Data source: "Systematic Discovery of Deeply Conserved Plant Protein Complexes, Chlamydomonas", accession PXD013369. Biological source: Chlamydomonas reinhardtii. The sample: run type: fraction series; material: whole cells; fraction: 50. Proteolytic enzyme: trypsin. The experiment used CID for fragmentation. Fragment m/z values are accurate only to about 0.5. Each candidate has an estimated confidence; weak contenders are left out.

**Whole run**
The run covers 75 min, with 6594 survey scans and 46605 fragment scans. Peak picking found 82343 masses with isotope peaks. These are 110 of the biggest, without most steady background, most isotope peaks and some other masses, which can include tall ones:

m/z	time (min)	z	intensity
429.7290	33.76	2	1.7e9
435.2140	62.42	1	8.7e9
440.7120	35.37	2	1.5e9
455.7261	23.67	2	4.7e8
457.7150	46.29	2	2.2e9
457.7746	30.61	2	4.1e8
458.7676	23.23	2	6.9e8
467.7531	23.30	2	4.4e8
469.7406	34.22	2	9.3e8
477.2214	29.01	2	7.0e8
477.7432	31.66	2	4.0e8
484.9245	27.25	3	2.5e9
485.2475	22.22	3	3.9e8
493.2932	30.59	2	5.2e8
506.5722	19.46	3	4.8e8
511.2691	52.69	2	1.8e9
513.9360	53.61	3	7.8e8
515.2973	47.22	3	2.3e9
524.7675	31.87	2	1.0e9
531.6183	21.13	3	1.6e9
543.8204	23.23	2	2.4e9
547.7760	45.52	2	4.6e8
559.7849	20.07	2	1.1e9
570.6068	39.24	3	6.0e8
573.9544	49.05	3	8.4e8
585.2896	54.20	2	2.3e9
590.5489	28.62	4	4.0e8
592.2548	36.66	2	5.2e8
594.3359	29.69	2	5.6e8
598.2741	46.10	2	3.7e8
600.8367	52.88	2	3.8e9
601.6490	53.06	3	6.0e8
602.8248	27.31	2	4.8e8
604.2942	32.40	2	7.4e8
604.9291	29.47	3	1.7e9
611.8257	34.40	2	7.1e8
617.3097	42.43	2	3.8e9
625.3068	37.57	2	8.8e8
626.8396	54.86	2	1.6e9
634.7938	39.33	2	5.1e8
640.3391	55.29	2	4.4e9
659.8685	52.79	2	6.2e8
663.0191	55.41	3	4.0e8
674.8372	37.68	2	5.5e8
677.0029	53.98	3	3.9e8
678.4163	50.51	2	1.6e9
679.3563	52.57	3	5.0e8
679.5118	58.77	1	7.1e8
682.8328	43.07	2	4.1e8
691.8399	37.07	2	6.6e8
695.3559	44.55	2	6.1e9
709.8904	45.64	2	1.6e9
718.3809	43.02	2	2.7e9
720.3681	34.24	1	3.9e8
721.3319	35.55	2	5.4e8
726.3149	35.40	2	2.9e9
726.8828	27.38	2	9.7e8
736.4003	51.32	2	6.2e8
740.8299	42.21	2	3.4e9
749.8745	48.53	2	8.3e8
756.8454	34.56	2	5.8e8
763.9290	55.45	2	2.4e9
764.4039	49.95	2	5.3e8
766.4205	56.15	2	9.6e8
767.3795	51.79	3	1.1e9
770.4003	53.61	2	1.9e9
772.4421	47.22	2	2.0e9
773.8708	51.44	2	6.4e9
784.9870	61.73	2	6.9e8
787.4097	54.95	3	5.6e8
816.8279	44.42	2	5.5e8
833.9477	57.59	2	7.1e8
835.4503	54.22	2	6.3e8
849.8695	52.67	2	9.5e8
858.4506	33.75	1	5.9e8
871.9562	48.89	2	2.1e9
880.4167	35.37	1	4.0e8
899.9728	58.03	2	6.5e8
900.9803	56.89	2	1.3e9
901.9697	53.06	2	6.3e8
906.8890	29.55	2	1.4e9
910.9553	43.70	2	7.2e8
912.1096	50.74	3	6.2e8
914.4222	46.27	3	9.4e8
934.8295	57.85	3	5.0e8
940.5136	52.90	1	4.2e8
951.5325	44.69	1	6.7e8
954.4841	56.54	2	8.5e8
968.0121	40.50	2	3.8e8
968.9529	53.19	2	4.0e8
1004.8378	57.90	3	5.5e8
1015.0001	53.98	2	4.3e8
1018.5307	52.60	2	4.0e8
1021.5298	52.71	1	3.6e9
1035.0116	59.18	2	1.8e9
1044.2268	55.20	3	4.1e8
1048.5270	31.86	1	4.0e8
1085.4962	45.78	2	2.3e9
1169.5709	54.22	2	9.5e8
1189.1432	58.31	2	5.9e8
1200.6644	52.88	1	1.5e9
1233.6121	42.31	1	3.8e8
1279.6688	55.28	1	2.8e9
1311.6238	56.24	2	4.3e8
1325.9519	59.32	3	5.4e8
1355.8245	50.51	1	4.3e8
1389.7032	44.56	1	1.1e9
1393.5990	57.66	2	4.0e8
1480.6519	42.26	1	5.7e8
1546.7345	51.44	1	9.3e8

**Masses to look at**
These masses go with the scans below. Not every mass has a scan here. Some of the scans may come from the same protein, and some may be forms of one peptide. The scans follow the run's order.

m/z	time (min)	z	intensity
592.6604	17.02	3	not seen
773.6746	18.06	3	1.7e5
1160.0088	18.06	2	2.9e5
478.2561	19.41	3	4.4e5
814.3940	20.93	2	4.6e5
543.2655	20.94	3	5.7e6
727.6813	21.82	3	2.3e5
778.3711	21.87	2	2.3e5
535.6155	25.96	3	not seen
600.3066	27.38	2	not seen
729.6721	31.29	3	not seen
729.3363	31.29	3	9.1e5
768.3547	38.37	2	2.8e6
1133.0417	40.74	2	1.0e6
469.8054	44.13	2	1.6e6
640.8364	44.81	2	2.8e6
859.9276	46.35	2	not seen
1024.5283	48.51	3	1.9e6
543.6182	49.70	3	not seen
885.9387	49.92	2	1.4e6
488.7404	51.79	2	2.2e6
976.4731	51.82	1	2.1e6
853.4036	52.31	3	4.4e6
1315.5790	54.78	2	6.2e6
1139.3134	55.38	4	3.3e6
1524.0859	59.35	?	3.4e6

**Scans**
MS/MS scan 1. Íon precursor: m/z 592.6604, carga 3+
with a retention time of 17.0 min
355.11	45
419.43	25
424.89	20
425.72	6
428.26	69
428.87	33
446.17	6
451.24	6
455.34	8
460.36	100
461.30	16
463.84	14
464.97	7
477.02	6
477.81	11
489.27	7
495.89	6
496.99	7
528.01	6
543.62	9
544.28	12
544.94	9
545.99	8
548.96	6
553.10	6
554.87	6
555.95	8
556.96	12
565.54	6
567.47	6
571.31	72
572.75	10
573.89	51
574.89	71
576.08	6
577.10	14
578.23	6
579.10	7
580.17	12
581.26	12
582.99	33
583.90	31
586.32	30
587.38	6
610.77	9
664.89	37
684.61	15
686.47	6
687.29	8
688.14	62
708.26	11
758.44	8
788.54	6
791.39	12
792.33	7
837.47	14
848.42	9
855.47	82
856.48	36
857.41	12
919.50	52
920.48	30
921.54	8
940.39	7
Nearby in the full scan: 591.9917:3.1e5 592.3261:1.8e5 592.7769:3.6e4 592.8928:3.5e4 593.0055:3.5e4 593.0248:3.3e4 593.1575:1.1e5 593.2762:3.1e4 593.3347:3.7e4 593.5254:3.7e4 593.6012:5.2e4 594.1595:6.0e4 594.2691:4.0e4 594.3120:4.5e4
Annotation: 424.89 (b10 2+); 428.26 (y9 2+); 460.36 (b11 2+); 463.84 (y10 2+); 489.27 (y5); 528.01 (y12 2+); 544.28 (b13 2+ or b6-H2O); 571.31 (y13 2+); 586.32 (y6); 587.38 (y6 isotope); 687.29 (y7); 758.44 (y8); 791.39 (b19-H2O 2+); 837.47 (y9-H2O); 848.42 (b10); 855.47 (y9); 856.48 (y9 isotope); 919.50 (b11); 920.48 (b11 isotope)
Best hit: KPAPAPASGAAPATPAATAR as its M+2 isotope - 0.90

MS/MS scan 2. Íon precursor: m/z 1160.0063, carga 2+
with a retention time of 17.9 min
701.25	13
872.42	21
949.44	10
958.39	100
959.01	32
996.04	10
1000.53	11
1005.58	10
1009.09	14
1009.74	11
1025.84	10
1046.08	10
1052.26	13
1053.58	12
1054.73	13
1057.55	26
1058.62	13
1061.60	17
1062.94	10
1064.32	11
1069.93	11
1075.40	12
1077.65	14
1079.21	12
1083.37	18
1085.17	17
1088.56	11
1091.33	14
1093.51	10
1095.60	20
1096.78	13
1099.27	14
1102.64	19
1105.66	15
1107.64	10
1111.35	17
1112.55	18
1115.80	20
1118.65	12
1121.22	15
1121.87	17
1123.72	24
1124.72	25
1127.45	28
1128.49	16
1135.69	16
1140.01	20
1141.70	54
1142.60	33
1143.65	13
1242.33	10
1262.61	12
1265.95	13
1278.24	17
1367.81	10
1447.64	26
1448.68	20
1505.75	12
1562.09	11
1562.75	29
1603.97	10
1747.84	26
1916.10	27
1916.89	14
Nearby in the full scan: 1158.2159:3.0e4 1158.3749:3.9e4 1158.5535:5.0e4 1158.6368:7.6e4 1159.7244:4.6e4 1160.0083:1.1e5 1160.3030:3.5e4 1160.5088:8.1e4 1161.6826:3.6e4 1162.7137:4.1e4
Annotation: 701.25 (y9); 872.42 (y12); 958.39 (y26 2+); 1000.53 (y13); 1009.09 (y27 2+); 1057.55 (y14); 1058.62 (y14 isotope); 1262.61 (b17); 1447.64 (b19); 1448.68 (y19); 1505.75 (y20); 1562.75 (y21); 1747.84 (y24)
Best hit: SGSATPAGGAGGGGGGYGQGGGPGGGGGSGR - 0.90

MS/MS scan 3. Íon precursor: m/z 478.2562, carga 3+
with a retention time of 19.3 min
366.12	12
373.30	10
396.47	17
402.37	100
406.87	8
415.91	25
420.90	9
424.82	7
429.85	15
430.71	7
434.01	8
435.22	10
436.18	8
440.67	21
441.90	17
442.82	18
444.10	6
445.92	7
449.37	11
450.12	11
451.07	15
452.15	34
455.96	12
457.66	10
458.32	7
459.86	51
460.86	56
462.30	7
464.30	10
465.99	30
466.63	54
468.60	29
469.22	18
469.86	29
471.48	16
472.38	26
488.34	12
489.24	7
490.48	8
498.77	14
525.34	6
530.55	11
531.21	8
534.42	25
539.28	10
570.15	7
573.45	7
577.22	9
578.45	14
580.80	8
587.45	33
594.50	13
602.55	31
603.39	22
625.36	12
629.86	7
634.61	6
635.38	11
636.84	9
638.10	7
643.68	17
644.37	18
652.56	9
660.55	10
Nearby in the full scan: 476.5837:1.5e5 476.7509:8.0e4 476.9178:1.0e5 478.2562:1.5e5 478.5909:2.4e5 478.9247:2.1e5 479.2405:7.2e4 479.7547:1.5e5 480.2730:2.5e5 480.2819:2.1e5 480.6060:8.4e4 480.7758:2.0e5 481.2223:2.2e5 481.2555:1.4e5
Annotation: 366.12 (b3); 373.30 (y3); 402.37 (y11 3+); 420.90 (y7 2+); 449.37 (y8 2+); 488.34 (y4); 498.77 (y9 2+); 534.42 (y10 2+); 587.45 (b11 2+); 625.36 (y5); 660.55 (y12 2+)
Best hit: LDHAVGNTHDLIK - 0.99

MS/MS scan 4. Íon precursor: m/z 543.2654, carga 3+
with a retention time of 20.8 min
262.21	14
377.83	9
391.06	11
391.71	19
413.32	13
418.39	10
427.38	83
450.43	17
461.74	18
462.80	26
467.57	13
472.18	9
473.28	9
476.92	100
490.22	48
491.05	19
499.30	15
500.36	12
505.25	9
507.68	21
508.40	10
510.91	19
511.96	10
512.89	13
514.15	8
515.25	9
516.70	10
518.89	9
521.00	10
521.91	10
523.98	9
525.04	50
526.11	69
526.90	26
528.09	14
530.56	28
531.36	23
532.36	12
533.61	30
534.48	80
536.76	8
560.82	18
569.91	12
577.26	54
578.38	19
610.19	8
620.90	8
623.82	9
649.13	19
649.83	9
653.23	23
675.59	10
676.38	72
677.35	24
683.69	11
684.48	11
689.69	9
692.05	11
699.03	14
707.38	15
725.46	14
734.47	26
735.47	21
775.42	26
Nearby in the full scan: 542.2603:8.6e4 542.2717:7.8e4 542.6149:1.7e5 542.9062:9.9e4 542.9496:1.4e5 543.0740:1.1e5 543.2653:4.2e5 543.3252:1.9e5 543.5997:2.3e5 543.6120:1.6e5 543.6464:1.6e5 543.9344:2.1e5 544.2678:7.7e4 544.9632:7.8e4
Annotation: 262.21 (y2); 391.71 (b7 2+); 427.38 (b8 2+); 476.92 (b9 2+); 490.22 (y4); 491.05 (y4 isotope); 526.11 (b10 2+); 569.91 (b11 2+); 577.26 (y5); 578.38 (y5 isotope); 676.38 (y6); 677.35 (y6 isotope); 692.05 (y12 2+); 775.42 (y7)
Best hit: SASHFDHAVVSVESR - 0.99

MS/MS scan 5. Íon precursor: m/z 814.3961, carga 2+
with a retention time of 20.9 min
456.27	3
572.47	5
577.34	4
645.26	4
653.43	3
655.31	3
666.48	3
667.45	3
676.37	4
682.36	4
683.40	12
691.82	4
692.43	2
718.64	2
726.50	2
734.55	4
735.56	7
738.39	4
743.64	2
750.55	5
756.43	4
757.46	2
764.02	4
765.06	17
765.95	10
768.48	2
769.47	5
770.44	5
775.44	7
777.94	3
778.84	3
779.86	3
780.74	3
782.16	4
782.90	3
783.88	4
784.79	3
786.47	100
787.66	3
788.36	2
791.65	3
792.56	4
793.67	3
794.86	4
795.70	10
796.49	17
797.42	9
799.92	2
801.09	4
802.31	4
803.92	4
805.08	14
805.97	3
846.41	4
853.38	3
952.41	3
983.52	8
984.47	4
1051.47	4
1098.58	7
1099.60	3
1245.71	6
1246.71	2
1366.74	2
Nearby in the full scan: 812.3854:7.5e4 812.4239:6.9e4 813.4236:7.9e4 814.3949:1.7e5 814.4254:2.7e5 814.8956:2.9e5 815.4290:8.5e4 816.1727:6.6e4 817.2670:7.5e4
The same neutral mass as scan 4, in a different charge state and at about the same time. Recurring here: scan 4's y5, y6, y7 and y12 2+.
Annotation: 577.34 (y5); 645.26 (b6); 676.37 (y6); 691.82 (y12 2+); 775.44 (y7); 805.08 (prec-H2O 2+); 846.41 (y8); 853.38 (b8); 952.41 (b9); 983.52 (y9); 984.47 (y9 isotope); 1051.47 (b10); 1098.58 (y10); 1099.60 (y10 isotope); 1245.71 (y11); 1246.71 (y11 isotope); 1366.74 (b13)
Best hit: SASHFDHAVVSVESR - 0.99

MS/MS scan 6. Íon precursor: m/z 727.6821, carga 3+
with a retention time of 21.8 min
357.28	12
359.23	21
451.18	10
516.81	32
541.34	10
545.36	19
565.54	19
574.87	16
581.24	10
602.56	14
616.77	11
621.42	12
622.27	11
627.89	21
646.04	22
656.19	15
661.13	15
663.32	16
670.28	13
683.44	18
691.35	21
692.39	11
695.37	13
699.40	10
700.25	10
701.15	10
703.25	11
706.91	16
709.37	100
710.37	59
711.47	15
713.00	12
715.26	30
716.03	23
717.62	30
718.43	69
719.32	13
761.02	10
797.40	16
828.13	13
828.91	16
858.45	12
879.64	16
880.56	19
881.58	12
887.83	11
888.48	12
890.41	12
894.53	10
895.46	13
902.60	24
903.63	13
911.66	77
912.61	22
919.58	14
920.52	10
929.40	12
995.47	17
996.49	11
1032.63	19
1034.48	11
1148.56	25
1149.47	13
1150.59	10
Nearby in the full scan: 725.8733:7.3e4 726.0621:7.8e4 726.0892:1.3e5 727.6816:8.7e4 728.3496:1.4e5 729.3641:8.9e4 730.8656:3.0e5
Annotation: 359.23 (y3); 516.81 (b12 2+); 545.36 (b13 2+); 574.87 (y14 2+); 602.56 (b15 2+); 646.04 (b16 2+); 718.43 (y8 or b8); 890.41 (y10); 902.60 (b23-H2O 2+ or b11-NH3); 911.66 (b23 2+); 919.58 (b11); 920.52 (b11 isotope); 1032.63 (b12); 1034.48 (y12); 1148.56 (y14); 1149.47 (y14 isotope)
Best hit: RPAAPPAGGSGIGGGSDGGGGGMPSR as its M+1 isotope - 0.90

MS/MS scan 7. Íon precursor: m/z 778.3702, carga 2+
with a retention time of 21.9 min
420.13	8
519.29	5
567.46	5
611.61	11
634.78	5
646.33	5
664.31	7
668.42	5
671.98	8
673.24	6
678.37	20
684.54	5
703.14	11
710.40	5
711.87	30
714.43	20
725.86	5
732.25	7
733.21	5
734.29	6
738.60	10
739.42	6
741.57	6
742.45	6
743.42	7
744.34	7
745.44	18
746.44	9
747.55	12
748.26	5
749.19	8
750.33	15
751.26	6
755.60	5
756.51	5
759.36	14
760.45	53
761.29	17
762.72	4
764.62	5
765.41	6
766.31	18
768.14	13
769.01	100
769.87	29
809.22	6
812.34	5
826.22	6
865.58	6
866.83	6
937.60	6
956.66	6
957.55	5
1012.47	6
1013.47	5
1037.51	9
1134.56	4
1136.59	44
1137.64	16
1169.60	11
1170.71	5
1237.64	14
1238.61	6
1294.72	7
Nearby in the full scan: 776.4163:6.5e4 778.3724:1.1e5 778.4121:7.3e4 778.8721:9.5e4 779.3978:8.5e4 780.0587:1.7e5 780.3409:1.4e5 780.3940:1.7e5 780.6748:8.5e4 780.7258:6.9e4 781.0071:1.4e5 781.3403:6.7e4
Annotation: 420.13 (y4); 519.29 (y5); 634.78 (y13 2+); 668.42 (b7); 678.37 (y14 2+); 711.87 (b15 2+); 744.34 (y7); 769.01 (prec-H2O 2+); 812.34 (b9); 1037.51 (b11); 1136.59 (b12); 1137.64 (b12 isotope); 1169.60 (y12); 1170.71 (y12 isotope); 1237.64 (b13); 1238.61 (b13 isotope); 1294.72 (b14)
Best hit: TVSVGSHSGPQVTGQD - 0.99

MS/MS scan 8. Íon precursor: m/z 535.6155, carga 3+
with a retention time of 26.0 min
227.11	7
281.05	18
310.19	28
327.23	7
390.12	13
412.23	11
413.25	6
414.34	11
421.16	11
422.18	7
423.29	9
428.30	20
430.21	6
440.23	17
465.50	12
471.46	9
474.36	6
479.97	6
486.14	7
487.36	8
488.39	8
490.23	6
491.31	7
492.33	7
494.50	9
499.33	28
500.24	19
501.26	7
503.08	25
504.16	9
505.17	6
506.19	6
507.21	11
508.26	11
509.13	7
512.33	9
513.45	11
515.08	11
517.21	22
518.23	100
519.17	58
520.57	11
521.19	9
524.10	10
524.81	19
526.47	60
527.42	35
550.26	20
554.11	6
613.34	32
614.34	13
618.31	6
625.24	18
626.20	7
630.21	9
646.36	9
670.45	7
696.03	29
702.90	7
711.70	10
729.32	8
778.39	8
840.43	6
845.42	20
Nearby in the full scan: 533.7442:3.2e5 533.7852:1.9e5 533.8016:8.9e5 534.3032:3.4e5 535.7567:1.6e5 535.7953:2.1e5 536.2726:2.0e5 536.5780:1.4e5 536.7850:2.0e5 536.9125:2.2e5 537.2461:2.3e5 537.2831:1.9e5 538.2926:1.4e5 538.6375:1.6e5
Annotation: no ion series assigned
Best hit: none found

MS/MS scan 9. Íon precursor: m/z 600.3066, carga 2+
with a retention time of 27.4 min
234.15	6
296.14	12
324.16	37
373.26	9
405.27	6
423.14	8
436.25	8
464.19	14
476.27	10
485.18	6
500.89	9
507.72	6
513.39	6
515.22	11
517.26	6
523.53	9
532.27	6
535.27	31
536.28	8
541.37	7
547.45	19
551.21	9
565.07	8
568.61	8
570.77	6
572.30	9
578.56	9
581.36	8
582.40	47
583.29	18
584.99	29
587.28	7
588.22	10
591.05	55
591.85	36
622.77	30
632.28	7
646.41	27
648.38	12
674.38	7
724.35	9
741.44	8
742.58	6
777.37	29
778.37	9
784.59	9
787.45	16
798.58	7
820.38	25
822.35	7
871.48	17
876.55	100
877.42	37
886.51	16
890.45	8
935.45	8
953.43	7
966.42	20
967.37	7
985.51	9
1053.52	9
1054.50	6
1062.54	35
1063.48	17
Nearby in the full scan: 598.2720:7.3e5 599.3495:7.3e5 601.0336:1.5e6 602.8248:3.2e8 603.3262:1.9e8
Annotation: 234.15 (y2); 296.14 (a2); 324.16 (b2); 405.27 (b3-H2O); 423.14 (b3); 476.27 (y4); 587.28 (y5-H2O); 591.05 (prec-H2O 2+); 724.35 (b6); 777.37 (y7); 778.37 (y7 isotope); 876.55 (y8); 877.42 (y8 isotope); 966.42 (b8); 967.37 (b8 isotope); 1053.52 (b9); 1054.50 (b9 isotope); 1062.54 (y9); 1063.48 (y9 isotope)
Best hit: HWVTAELESK - 0.99

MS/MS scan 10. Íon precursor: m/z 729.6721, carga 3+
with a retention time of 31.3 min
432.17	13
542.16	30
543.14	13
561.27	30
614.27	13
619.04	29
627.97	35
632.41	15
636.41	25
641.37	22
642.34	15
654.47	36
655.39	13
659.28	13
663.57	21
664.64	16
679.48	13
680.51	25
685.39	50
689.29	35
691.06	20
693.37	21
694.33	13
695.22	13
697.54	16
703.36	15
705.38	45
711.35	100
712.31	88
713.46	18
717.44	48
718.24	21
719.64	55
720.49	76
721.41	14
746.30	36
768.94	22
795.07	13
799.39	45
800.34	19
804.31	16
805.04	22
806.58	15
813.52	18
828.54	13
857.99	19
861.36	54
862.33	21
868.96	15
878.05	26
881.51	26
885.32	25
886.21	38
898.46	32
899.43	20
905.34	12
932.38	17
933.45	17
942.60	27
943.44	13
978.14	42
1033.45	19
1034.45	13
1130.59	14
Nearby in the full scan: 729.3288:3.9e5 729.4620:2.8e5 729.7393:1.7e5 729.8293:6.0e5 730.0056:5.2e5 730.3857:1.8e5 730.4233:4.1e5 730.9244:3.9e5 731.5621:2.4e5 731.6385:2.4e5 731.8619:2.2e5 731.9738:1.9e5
Annotation: 432.17 (y4); 561.27 (y5); 614.27 (y6-H2O or y13-H2O 2+); 627.97 (b12 2+); 632.41 (y6); 654.47 (b13-H2O 2+); 663.57 (b13 2+); 689.29 (y7); 746.30 (y8); 813.52 (b17 2+); 861.36 (y9); 862.33 (y9 isotope); 878.05 (b18 2+); 932.38 (y10); 942.60 (b19 2+); 978.14 (b20 2+); 1033.45 (y11); 1034.45 (y11 isotope)
Best hit: GNTEHSEVSVLTADGGAEEAGR as its M+1 isotope - 0.90

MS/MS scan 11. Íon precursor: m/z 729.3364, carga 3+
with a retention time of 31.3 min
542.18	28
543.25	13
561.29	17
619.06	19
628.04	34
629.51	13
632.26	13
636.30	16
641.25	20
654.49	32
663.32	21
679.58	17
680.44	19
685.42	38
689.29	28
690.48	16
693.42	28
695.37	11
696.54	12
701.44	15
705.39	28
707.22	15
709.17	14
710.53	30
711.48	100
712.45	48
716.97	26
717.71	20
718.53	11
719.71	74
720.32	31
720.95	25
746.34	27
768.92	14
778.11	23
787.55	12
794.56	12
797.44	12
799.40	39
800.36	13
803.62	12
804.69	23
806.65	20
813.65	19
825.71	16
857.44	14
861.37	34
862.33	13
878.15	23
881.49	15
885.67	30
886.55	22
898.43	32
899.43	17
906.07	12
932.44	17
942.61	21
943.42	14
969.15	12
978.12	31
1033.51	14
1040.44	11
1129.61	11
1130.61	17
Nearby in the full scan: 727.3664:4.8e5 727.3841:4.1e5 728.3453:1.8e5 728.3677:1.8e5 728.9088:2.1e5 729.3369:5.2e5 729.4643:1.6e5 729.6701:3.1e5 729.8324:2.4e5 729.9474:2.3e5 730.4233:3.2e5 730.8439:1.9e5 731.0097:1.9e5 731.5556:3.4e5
Annotation: 561.29 (y5); 628.04 (b12 2+); 632.26 (y6); 654.49 (b13-H2O 2+); 663.32 (b13 2+); 689.29 (y7); 690.48 (y7 isotope); 746.34 (y8); 778.11 (b16 2+); 813.65 (b17 2+); 861.37 (y9); 862.33 (y9 isotope); 878.15 (b18 2+); 932.44 (y10); 942.61 (b19 2+); 978.12 (b20 2+); 1033.51 (y11); 1040.44 (b10)
Best hit: GNTEHSEVSVLTADGGAEEAGR - 0.99

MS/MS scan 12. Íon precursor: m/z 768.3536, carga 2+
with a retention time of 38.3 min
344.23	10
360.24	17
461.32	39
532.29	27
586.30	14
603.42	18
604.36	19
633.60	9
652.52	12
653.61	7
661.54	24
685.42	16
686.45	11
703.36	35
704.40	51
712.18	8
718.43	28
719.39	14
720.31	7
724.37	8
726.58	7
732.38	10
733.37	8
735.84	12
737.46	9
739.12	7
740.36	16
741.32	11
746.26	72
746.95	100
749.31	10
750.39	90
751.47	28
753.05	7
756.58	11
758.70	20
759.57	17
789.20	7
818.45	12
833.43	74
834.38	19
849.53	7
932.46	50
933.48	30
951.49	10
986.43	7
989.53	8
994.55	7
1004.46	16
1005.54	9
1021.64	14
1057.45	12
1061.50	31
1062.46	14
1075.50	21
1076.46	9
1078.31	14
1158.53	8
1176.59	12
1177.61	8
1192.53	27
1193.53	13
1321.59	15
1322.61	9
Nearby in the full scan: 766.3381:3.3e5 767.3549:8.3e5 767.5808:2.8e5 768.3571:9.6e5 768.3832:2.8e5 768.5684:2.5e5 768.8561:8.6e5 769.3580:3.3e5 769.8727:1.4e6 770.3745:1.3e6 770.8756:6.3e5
Annotation: 344.23 (b3); 360.24 (y3); 461.32 (y4); 532.29 (y5); 586.30 (b5-H2O or y6-NH3); 603.42 (y6); 604.36 (b5); 661.54 (y12 2+); 685.42 (b6-H2O); 703.36 (b6); 718.43 (y7); 719.39 (y7 isotope); 818.45 (b7); 833.43 (y8); 834.38 (y8 isotope); 932.46 (y9); 986.43 (b9-H2O); 1004.46 (b9); 1005.54 (b9 isotope); 1057.45 (b10-H2O); 1061.50 (y10); 1062.46 (y10 isotope); 1075.50 (b10); 1076.46 (b10 isotope); 1158.53 (b11-H2O); 1176.59 (b11); 1177.61 (b11 isotope); 1192.53 (y11); 1193.53 (y11 isotope); 1321.59 (y12); 1322.61 (y12 isotope)
Best hit: TLEMEVDDAATGQR - 0.99

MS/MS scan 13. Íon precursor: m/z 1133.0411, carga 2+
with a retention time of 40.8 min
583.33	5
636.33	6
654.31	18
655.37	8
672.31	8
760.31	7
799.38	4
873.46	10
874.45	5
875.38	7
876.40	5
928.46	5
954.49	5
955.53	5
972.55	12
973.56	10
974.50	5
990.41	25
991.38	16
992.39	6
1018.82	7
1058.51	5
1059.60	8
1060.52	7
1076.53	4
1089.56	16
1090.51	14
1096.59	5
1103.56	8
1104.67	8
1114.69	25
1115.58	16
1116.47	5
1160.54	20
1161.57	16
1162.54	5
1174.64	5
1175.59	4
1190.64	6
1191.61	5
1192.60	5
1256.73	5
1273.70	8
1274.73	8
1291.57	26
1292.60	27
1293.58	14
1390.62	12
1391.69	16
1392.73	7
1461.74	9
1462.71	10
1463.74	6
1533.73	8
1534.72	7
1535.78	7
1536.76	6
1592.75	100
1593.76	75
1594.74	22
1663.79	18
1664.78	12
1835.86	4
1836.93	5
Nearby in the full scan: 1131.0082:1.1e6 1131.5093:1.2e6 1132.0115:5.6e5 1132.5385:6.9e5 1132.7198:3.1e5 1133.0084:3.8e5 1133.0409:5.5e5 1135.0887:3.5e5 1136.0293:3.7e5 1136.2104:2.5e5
Annotation: 760.31 (y10); 873.46 (b10); 874.45 (b10 isotope); 875.38 (y11); 876.40 (y11 isotope); 954.49 (b11-H2O); 955.53 (b11-NH3); 972.55 (b11); 990.41 (y12); 991.38 (y12 isotope); 1089.56 (y13); 1103.56 (b12); 1160.54 (y14); 1161.57 (y14 isotope); 1174.64 (b13); 1175.59 (b13 isotope); 1273.70 (b14); 1274.73 (b14 isotope); 1291.57 (y15); 1390.62 (y16); 1461.74 (y17); 1462.71 (y17 isotope)
Best hit: VVATDSSAAAVMAVDDGGGGAAGGEK as its M+2 isotope - 0.90

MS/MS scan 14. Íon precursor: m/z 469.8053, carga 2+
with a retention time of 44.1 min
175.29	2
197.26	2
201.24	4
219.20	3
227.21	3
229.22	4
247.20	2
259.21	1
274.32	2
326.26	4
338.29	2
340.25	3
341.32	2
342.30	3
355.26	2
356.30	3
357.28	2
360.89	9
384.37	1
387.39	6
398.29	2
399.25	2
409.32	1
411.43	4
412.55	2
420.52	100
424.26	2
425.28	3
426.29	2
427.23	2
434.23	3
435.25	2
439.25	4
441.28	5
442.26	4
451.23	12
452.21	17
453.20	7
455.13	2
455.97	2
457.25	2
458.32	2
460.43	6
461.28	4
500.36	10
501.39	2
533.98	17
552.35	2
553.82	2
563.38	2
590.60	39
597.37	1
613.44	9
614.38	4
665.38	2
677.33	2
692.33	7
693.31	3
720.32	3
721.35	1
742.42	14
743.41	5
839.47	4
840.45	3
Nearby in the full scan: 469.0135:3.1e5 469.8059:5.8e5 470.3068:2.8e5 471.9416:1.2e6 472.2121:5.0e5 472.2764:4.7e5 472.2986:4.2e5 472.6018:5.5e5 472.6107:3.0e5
Annotation: 197.26 (b2); 274.32 (y2); 326.26 (b3); 387.39 (y3); 420.52 (y7 2+); 439.25 (b4); 500.36 (y4); 501.39 (y4 isotope); 613.44 (y5); 614.38 (y5 isotope); 742.42 (y6); 743.41 (y6 isotope); 839.47 (y7); 840.45 (y7 isotope)
Best hit: VPEIILVR - 0.99

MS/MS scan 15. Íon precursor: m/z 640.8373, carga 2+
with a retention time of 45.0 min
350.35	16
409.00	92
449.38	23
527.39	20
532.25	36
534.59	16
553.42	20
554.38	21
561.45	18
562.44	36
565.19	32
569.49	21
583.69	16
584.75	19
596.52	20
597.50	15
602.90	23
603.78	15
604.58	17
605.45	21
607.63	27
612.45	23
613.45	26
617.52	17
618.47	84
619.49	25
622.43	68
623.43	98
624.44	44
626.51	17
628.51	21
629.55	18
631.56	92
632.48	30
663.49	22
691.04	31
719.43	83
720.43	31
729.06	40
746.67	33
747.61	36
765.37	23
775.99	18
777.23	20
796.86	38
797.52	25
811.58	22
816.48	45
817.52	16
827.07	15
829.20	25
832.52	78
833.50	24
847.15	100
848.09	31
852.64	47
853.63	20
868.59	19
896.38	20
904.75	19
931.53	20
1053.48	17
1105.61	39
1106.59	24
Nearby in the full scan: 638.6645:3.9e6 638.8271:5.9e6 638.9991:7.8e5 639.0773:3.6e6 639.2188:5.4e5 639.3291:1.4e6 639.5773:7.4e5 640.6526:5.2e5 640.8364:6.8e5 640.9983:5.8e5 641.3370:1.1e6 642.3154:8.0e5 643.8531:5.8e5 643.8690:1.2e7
Annotation: 350.35 (b3); 449.38 (b4); 561.45 (y5); 562.44 (b5); 618.47 (y6); 619.49 (y6 isotope); 631.56 (prec-H2O 2+); 663.49 (b6); 719.43 (y7); 832.52 (y8); 833.50 (y8 isotope); 931.53 (y9)
Best hit: FAMVLTGEASVR - 0.99

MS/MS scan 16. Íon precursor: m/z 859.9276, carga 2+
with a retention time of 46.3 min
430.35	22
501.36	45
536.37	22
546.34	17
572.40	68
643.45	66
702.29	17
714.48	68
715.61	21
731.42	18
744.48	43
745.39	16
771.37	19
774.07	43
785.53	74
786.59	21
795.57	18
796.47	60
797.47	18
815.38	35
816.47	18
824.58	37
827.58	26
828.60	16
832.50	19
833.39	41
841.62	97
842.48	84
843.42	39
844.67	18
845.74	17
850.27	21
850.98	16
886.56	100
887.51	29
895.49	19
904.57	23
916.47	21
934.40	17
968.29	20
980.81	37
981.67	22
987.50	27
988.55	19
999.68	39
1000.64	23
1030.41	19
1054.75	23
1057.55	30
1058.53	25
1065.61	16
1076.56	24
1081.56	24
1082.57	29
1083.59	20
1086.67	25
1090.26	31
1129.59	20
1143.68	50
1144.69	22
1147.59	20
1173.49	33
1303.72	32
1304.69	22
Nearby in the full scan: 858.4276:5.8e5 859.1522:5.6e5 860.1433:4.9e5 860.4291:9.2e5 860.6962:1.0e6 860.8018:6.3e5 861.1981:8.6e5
Annotation: 430.35 (y4); 501.36 (y5); 572.40 (y6); 643.45 (y7); 702.29 (b8-H2O); 714.48 (y8); 715.61 (y8 isotope); 774.07 (y17 2+); 785.53 (y9); 786.59 (y9 isotope); 815.38 (b9-H2O); 816.47 (b9-H2O isotope); 824.58 (y18 2+); 833.39 (b9); 850.98 (prec-H2O 2+); 886.56 (y10); 887.51 (y10 isotope); 916.47 (b10-H2O); 934.40 (b10); 987.50 (b11-H2O); 988.55 (b11-H2O isotope); 999.68 (y11); 1000.64 (y11 isotope); 1076.56 (b12); 1086.67 (y12); 1129.59 (b13-H2O); 1143.68 (y13); 1144.69 (y13 isotope); 1147.59 (b13); 1303.72 (y14); 1304.69 (y14 isotope)
Best hit: ATAGDC(+57.02)GSLTAAAAAAALR - 0.99

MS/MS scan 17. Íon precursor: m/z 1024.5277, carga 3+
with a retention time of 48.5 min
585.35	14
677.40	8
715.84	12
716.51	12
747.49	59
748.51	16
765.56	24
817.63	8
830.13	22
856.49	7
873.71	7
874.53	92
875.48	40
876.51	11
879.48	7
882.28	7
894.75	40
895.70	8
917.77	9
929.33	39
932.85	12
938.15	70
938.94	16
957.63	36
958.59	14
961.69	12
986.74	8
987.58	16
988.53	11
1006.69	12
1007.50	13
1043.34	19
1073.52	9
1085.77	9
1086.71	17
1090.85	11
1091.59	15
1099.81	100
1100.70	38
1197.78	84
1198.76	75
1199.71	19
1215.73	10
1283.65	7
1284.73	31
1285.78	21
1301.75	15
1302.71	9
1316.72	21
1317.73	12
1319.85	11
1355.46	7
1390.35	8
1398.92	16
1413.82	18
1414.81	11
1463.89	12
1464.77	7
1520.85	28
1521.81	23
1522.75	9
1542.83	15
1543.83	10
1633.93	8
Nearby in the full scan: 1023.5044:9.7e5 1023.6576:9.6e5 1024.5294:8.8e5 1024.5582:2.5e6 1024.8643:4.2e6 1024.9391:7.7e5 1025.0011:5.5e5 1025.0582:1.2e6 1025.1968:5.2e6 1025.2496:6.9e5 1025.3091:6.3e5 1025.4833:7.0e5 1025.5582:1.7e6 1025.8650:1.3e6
Annotation: 677.40 (b7); 715.84 (b14 2+); 765.56 (b15 2+); 830.13 (b16 2+); 873.71 (b9); 874.53 (y8); 875.48 (y8 isotope); 894.75 (b17 2+); 932.85 (y27 3+); 938.15 (b18 2+); 986.74 (b19 2+); 987.58 (y9); 988.53 (y9 isotope); 1043.34 (b20 2+); 1099.81 (b21 2+); 1100.70 (y10); 1197.78 (y11); 1283.65 (b13-H2O); 1284.73 (y12); 1285.78 (y12 isotope); 1301.75 (b13); 1302.71 (b13 isotope); 1413.82 (y13); 1414.81 (y13 isotope); 1542.83 (y14); 1543.83 (y14 isotope)
Best hit: LYSAGGKPVFSHGEVEESPLLPTGPEVFK - 0.90

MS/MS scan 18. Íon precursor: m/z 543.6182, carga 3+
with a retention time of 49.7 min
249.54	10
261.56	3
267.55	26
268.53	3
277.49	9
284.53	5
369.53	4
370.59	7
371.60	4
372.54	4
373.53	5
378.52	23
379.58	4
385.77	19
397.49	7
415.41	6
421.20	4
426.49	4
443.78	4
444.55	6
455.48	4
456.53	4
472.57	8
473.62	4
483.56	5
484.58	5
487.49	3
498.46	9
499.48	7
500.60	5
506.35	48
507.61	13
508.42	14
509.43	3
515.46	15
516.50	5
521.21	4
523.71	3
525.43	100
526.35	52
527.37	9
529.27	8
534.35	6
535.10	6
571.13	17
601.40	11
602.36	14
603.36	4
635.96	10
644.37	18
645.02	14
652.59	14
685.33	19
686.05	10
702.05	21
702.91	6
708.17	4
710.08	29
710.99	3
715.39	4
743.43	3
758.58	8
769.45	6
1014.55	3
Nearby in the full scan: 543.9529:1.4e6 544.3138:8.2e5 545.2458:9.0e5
Annotation: no ion series assigned
Best hit: unassigned

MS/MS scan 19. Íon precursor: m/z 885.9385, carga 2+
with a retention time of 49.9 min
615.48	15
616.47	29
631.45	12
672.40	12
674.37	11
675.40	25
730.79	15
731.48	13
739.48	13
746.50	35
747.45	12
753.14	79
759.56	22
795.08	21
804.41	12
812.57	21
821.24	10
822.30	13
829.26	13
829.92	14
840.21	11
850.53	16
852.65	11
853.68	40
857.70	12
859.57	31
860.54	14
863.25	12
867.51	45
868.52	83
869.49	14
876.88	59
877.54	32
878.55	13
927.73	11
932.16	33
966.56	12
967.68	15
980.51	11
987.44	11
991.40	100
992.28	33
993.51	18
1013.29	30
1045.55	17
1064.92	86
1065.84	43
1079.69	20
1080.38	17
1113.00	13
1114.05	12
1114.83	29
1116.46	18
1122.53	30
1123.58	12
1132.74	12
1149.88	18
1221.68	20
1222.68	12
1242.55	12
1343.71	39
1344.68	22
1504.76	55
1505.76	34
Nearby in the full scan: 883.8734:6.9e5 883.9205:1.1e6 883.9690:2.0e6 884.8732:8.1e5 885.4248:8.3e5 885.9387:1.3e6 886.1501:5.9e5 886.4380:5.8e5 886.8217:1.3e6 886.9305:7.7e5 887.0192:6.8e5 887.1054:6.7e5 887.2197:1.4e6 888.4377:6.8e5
Annotation: 672.40 (y11 2+); 675.40 (y5); 746.50 (y6); 747.45 (y6 isotope); 859.57 (y7); 860.54 (y7 isotope); 876.88 (prec-H2O 2+); 1045.55 (y8); 1132.74 (y9); 1343.71 (y11); 1344.68 (y11 isotope)
Best hit: QNANPNSWIAC(+57.02)VQLR - 0.99

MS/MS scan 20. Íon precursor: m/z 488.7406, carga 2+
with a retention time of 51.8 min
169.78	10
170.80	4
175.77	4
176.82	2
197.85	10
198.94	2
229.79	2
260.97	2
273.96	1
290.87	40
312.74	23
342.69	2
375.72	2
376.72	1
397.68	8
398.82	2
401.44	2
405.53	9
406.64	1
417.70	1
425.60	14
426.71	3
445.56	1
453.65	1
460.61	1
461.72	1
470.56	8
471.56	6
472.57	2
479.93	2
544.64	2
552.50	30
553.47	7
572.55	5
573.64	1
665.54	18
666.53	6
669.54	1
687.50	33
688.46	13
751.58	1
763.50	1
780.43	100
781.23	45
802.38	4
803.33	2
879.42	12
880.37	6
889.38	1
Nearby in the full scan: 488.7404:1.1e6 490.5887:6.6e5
Annotation: 405.53 (y3); 406.64 (y3 isotope); 425.60 (b4); 426.71 (b4 isotope); 552.50 (y4); 553.47 (y4 isotope); 572.55 (b5); 573.64 (b5 isotope); 665.54 (y5); 666.53 (y5 isotope); 687.50 (b6); 688.46 (b6 isotope); 780.43 (y6); 781.23 (y6 isotope); 802.38 (b7); 803.33 (b7 isotope); 879.42 (y7); 880.37 (y7 isotope)
Best hit: PVDLFDDR - 0.99

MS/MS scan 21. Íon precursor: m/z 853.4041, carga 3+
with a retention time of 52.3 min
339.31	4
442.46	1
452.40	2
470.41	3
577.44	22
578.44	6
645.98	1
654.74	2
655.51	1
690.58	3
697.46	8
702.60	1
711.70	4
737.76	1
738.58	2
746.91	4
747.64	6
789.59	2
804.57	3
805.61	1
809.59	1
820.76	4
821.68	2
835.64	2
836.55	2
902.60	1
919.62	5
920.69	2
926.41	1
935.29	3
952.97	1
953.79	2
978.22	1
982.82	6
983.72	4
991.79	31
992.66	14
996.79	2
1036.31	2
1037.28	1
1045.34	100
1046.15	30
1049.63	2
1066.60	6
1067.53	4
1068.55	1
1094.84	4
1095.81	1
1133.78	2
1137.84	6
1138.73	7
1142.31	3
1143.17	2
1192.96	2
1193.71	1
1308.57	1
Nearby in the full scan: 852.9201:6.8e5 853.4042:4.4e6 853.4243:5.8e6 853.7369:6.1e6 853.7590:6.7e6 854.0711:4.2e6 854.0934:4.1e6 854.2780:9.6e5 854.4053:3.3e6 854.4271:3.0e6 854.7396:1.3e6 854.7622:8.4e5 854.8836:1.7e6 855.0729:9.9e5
Annotation: 577.44 (y5); 578.44 (y5 isotope); 690.58 (y6); 711.70 (b13 2+); 746.91 (b14 2+); 804.57 (y7); 805.61 (y7 isotope); 820.76 (b15 2+); 919.62 (y8); 920.69 (y8 isotope); 935.29 (b17 2+); 991.79 (b18 2+); 1066.60 (y9); 1067.53 (y9 isotope); 1137.84 (y10); 1142.31 (b21 2+)
Best hit: EYSAAMRPSDEALAFDNLPGFTR - 0.99

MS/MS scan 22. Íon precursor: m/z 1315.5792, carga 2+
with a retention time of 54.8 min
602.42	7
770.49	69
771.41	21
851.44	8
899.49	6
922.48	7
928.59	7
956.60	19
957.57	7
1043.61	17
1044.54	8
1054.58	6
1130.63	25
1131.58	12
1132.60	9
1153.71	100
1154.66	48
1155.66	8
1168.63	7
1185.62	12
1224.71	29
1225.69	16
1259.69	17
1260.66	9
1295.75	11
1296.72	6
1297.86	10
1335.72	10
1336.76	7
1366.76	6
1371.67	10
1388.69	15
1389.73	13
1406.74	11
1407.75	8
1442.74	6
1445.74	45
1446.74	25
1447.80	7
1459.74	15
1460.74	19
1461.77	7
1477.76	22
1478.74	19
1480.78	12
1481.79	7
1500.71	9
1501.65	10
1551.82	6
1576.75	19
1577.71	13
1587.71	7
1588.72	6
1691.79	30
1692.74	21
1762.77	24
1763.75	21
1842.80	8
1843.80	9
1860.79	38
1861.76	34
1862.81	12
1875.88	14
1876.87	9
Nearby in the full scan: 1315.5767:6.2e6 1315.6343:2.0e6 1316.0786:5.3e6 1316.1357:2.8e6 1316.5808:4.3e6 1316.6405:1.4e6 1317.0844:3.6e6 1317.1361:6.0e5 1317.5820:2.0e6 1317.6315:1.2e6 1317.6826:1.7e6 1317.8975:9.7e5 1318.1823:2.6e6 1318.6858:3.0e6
Annotation: 602.42 (y6); 770.49 (y8); 771.41 (y8 isotope); 851.44 (b8-NH3); 899.49 (y9); 922.48 (b9-NH3); 956.60 (y10); 957.57 (y10 isotope); 1043.61 (y11); 1044.54 (y11 isotope); 1054.58 (b10); 1130.63 (y12); 1131.58 (y12 isotope); 1168.63 (b11-NH3); 1185.62 (b11); 1224.71 (b12-H2O); 1225.69 (b12-H2O isotope); 1259.69 (y13); 1260.66 (y13 isotope); 1371.67 (b13); 1388.69 (y14); 1389.73 (y14 isotope); 1445.74 (y15); 1446.74 (y15 isotope); 1500.71 (b14); 1501.65 (b14 isotope); 1576.75 (y16); 1577.71 (y16 isotope); 1587.71 (b15); 1588.72 (b15 isotope); 1691.79 (y17); 1692.74 (y17 isotope); 1762.77 (y18); 1763.75 (y18 isotope); 1842.80 (b18-H2O); 1860.79 (b18); 1861.76 (b18 isotope); 1875.88 (y19); 1876.87 (y19 isotope)
Best hit: GANFAMYLADMGEESSGEPAAAGVER - 0.99

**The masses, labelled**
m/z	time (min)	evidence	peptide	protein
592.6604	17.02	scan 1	KPAPAPASGAAPATPAATAR as its M+2 isotope	Uncharacterized protein (A0A2K3DJI1)
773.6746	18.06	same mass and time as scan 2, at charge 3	SGSATPAGGAGGGGGGYGQGGGPGGGGGSGR	60S ribosomal export protein NMD3 (A0A2K3CWM0)
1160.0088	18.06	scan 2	SGSATPAGGAGGGGGGYGQGGGPGGGGGSGR	60S ribosomal export protein NMD3 (A0A2K3CWM0)
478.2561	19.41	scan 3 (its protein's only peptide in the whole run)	LDHAVGNTHDLIK	hppd1 (rests on one peptide)
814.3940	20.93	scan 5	SASHFDHAVVSVESR	Cupin type-2 domain-containing protein (A0A2K3DQ72)
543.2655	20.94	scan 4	SASHFDHAVVSVESR	Cupin type-2 domain-containing protein (A0A2K3DQ72)
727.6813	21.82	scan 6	RPAAPPAGGSGIGGGSDGGGGGMPSR as its M+1 isotope	Uncharacterized protein (A0A2K3DJI1)
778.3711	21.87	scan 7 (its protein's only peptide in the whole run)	TVSVGSHSGPQVTGQD	Diacylglycerol kinase (A0A2K3DJB5) (rests on one peptide)
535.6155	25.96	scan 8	unknown	-
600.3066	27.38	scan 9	HWVTAELESK	60S ribosomal export protein NMD3 (A0A2K3CWM0)
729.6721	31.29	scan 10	GNTEHSEVSVLTADGGAEEAGR as its M+1 isotope	Uncharacterized protein (A0A2K3DJI1)
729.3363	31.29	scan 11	GNTEHSEVSVLTADGGAEEAGR	Uncharacterized protein (A0A2K3DJI1)
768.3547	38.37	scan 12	TLEMEVDDAATGQR	60S ribosomal export protein NMD3 (A0A2K3CWM0)
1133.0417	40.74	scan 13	VVATDSSAAAVMAVDDGGGGAAGGEK as its M+2 isotope	Uncharacterized protein (A0A2K3DJI1)
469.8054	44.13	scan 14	VPEIILVR	60S ribosomal export protein NMD3 (A0A2K3CWM0)
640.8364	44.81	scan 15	FAMVLTGEASVR	Cupin type-2 domain-containing protein (A0A2K3DQ72)
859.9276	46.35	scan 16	ATAGDC(+57.02)GSLTAAAAAAALR	Uncharacterized protein (A0A2K3DJI1)
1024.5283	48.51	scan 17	LYSAGGKPVFSHGEVEESPLLPTGPEVFK	Cupin type-2 domain-containing protein (A0A2K3DQ72)
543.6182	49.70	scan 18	unknown	-
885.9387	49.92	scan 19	QNANPNSWIAC(+57.02)VQLR	60S ribosomal export protein NMD3 (A0A2K3CWM0)
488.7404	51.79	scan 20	PVDLFDDR	PSBQ
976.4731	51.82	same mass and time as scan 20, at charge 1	PVDLFDDR	PSBQ
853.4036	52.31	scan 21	EYSAAMRPSDEALAFDNLPGFTR	Cupin type-2 domain-containing protein (A0A2K3DQ72)
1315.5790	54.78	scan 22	GANFAMYLADMGEESSGEPAAAGVER	Cupin type-2 domain-containing protein (A0A2K3DQ72)
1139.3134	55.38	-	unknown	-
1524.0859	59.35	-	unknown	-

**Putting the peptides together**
- Scans 1, 6, 10, 11, 13 and 16: 5 peptides of Uncharacterized protein (CHLRE_07g326010v5, A0A2K3DJI1). These scans cover residues 162-180, 286-311, 402-423, 496-515 and 872-897 of its 1469 residues.
- Scans 2, 9, 12, 14 and 19: 5 peptides of 60S ribosomal export protein NMD3 (CHLRE_15g640250v5, A0A2K3CWM0). These scans cover residues 72-81, 149-163, 355-385, 447-454 and 481-494 of its 612 residues.
- Scans 4, 5, 15, 17, 21 and 22: 5 peptides of Cupin type-2 domain-containing protein (CHLRE_06g290000v5, A0A2K3DQ72). These scans cover residues 46-83, 105-142 and 180-208 of its 303 residues.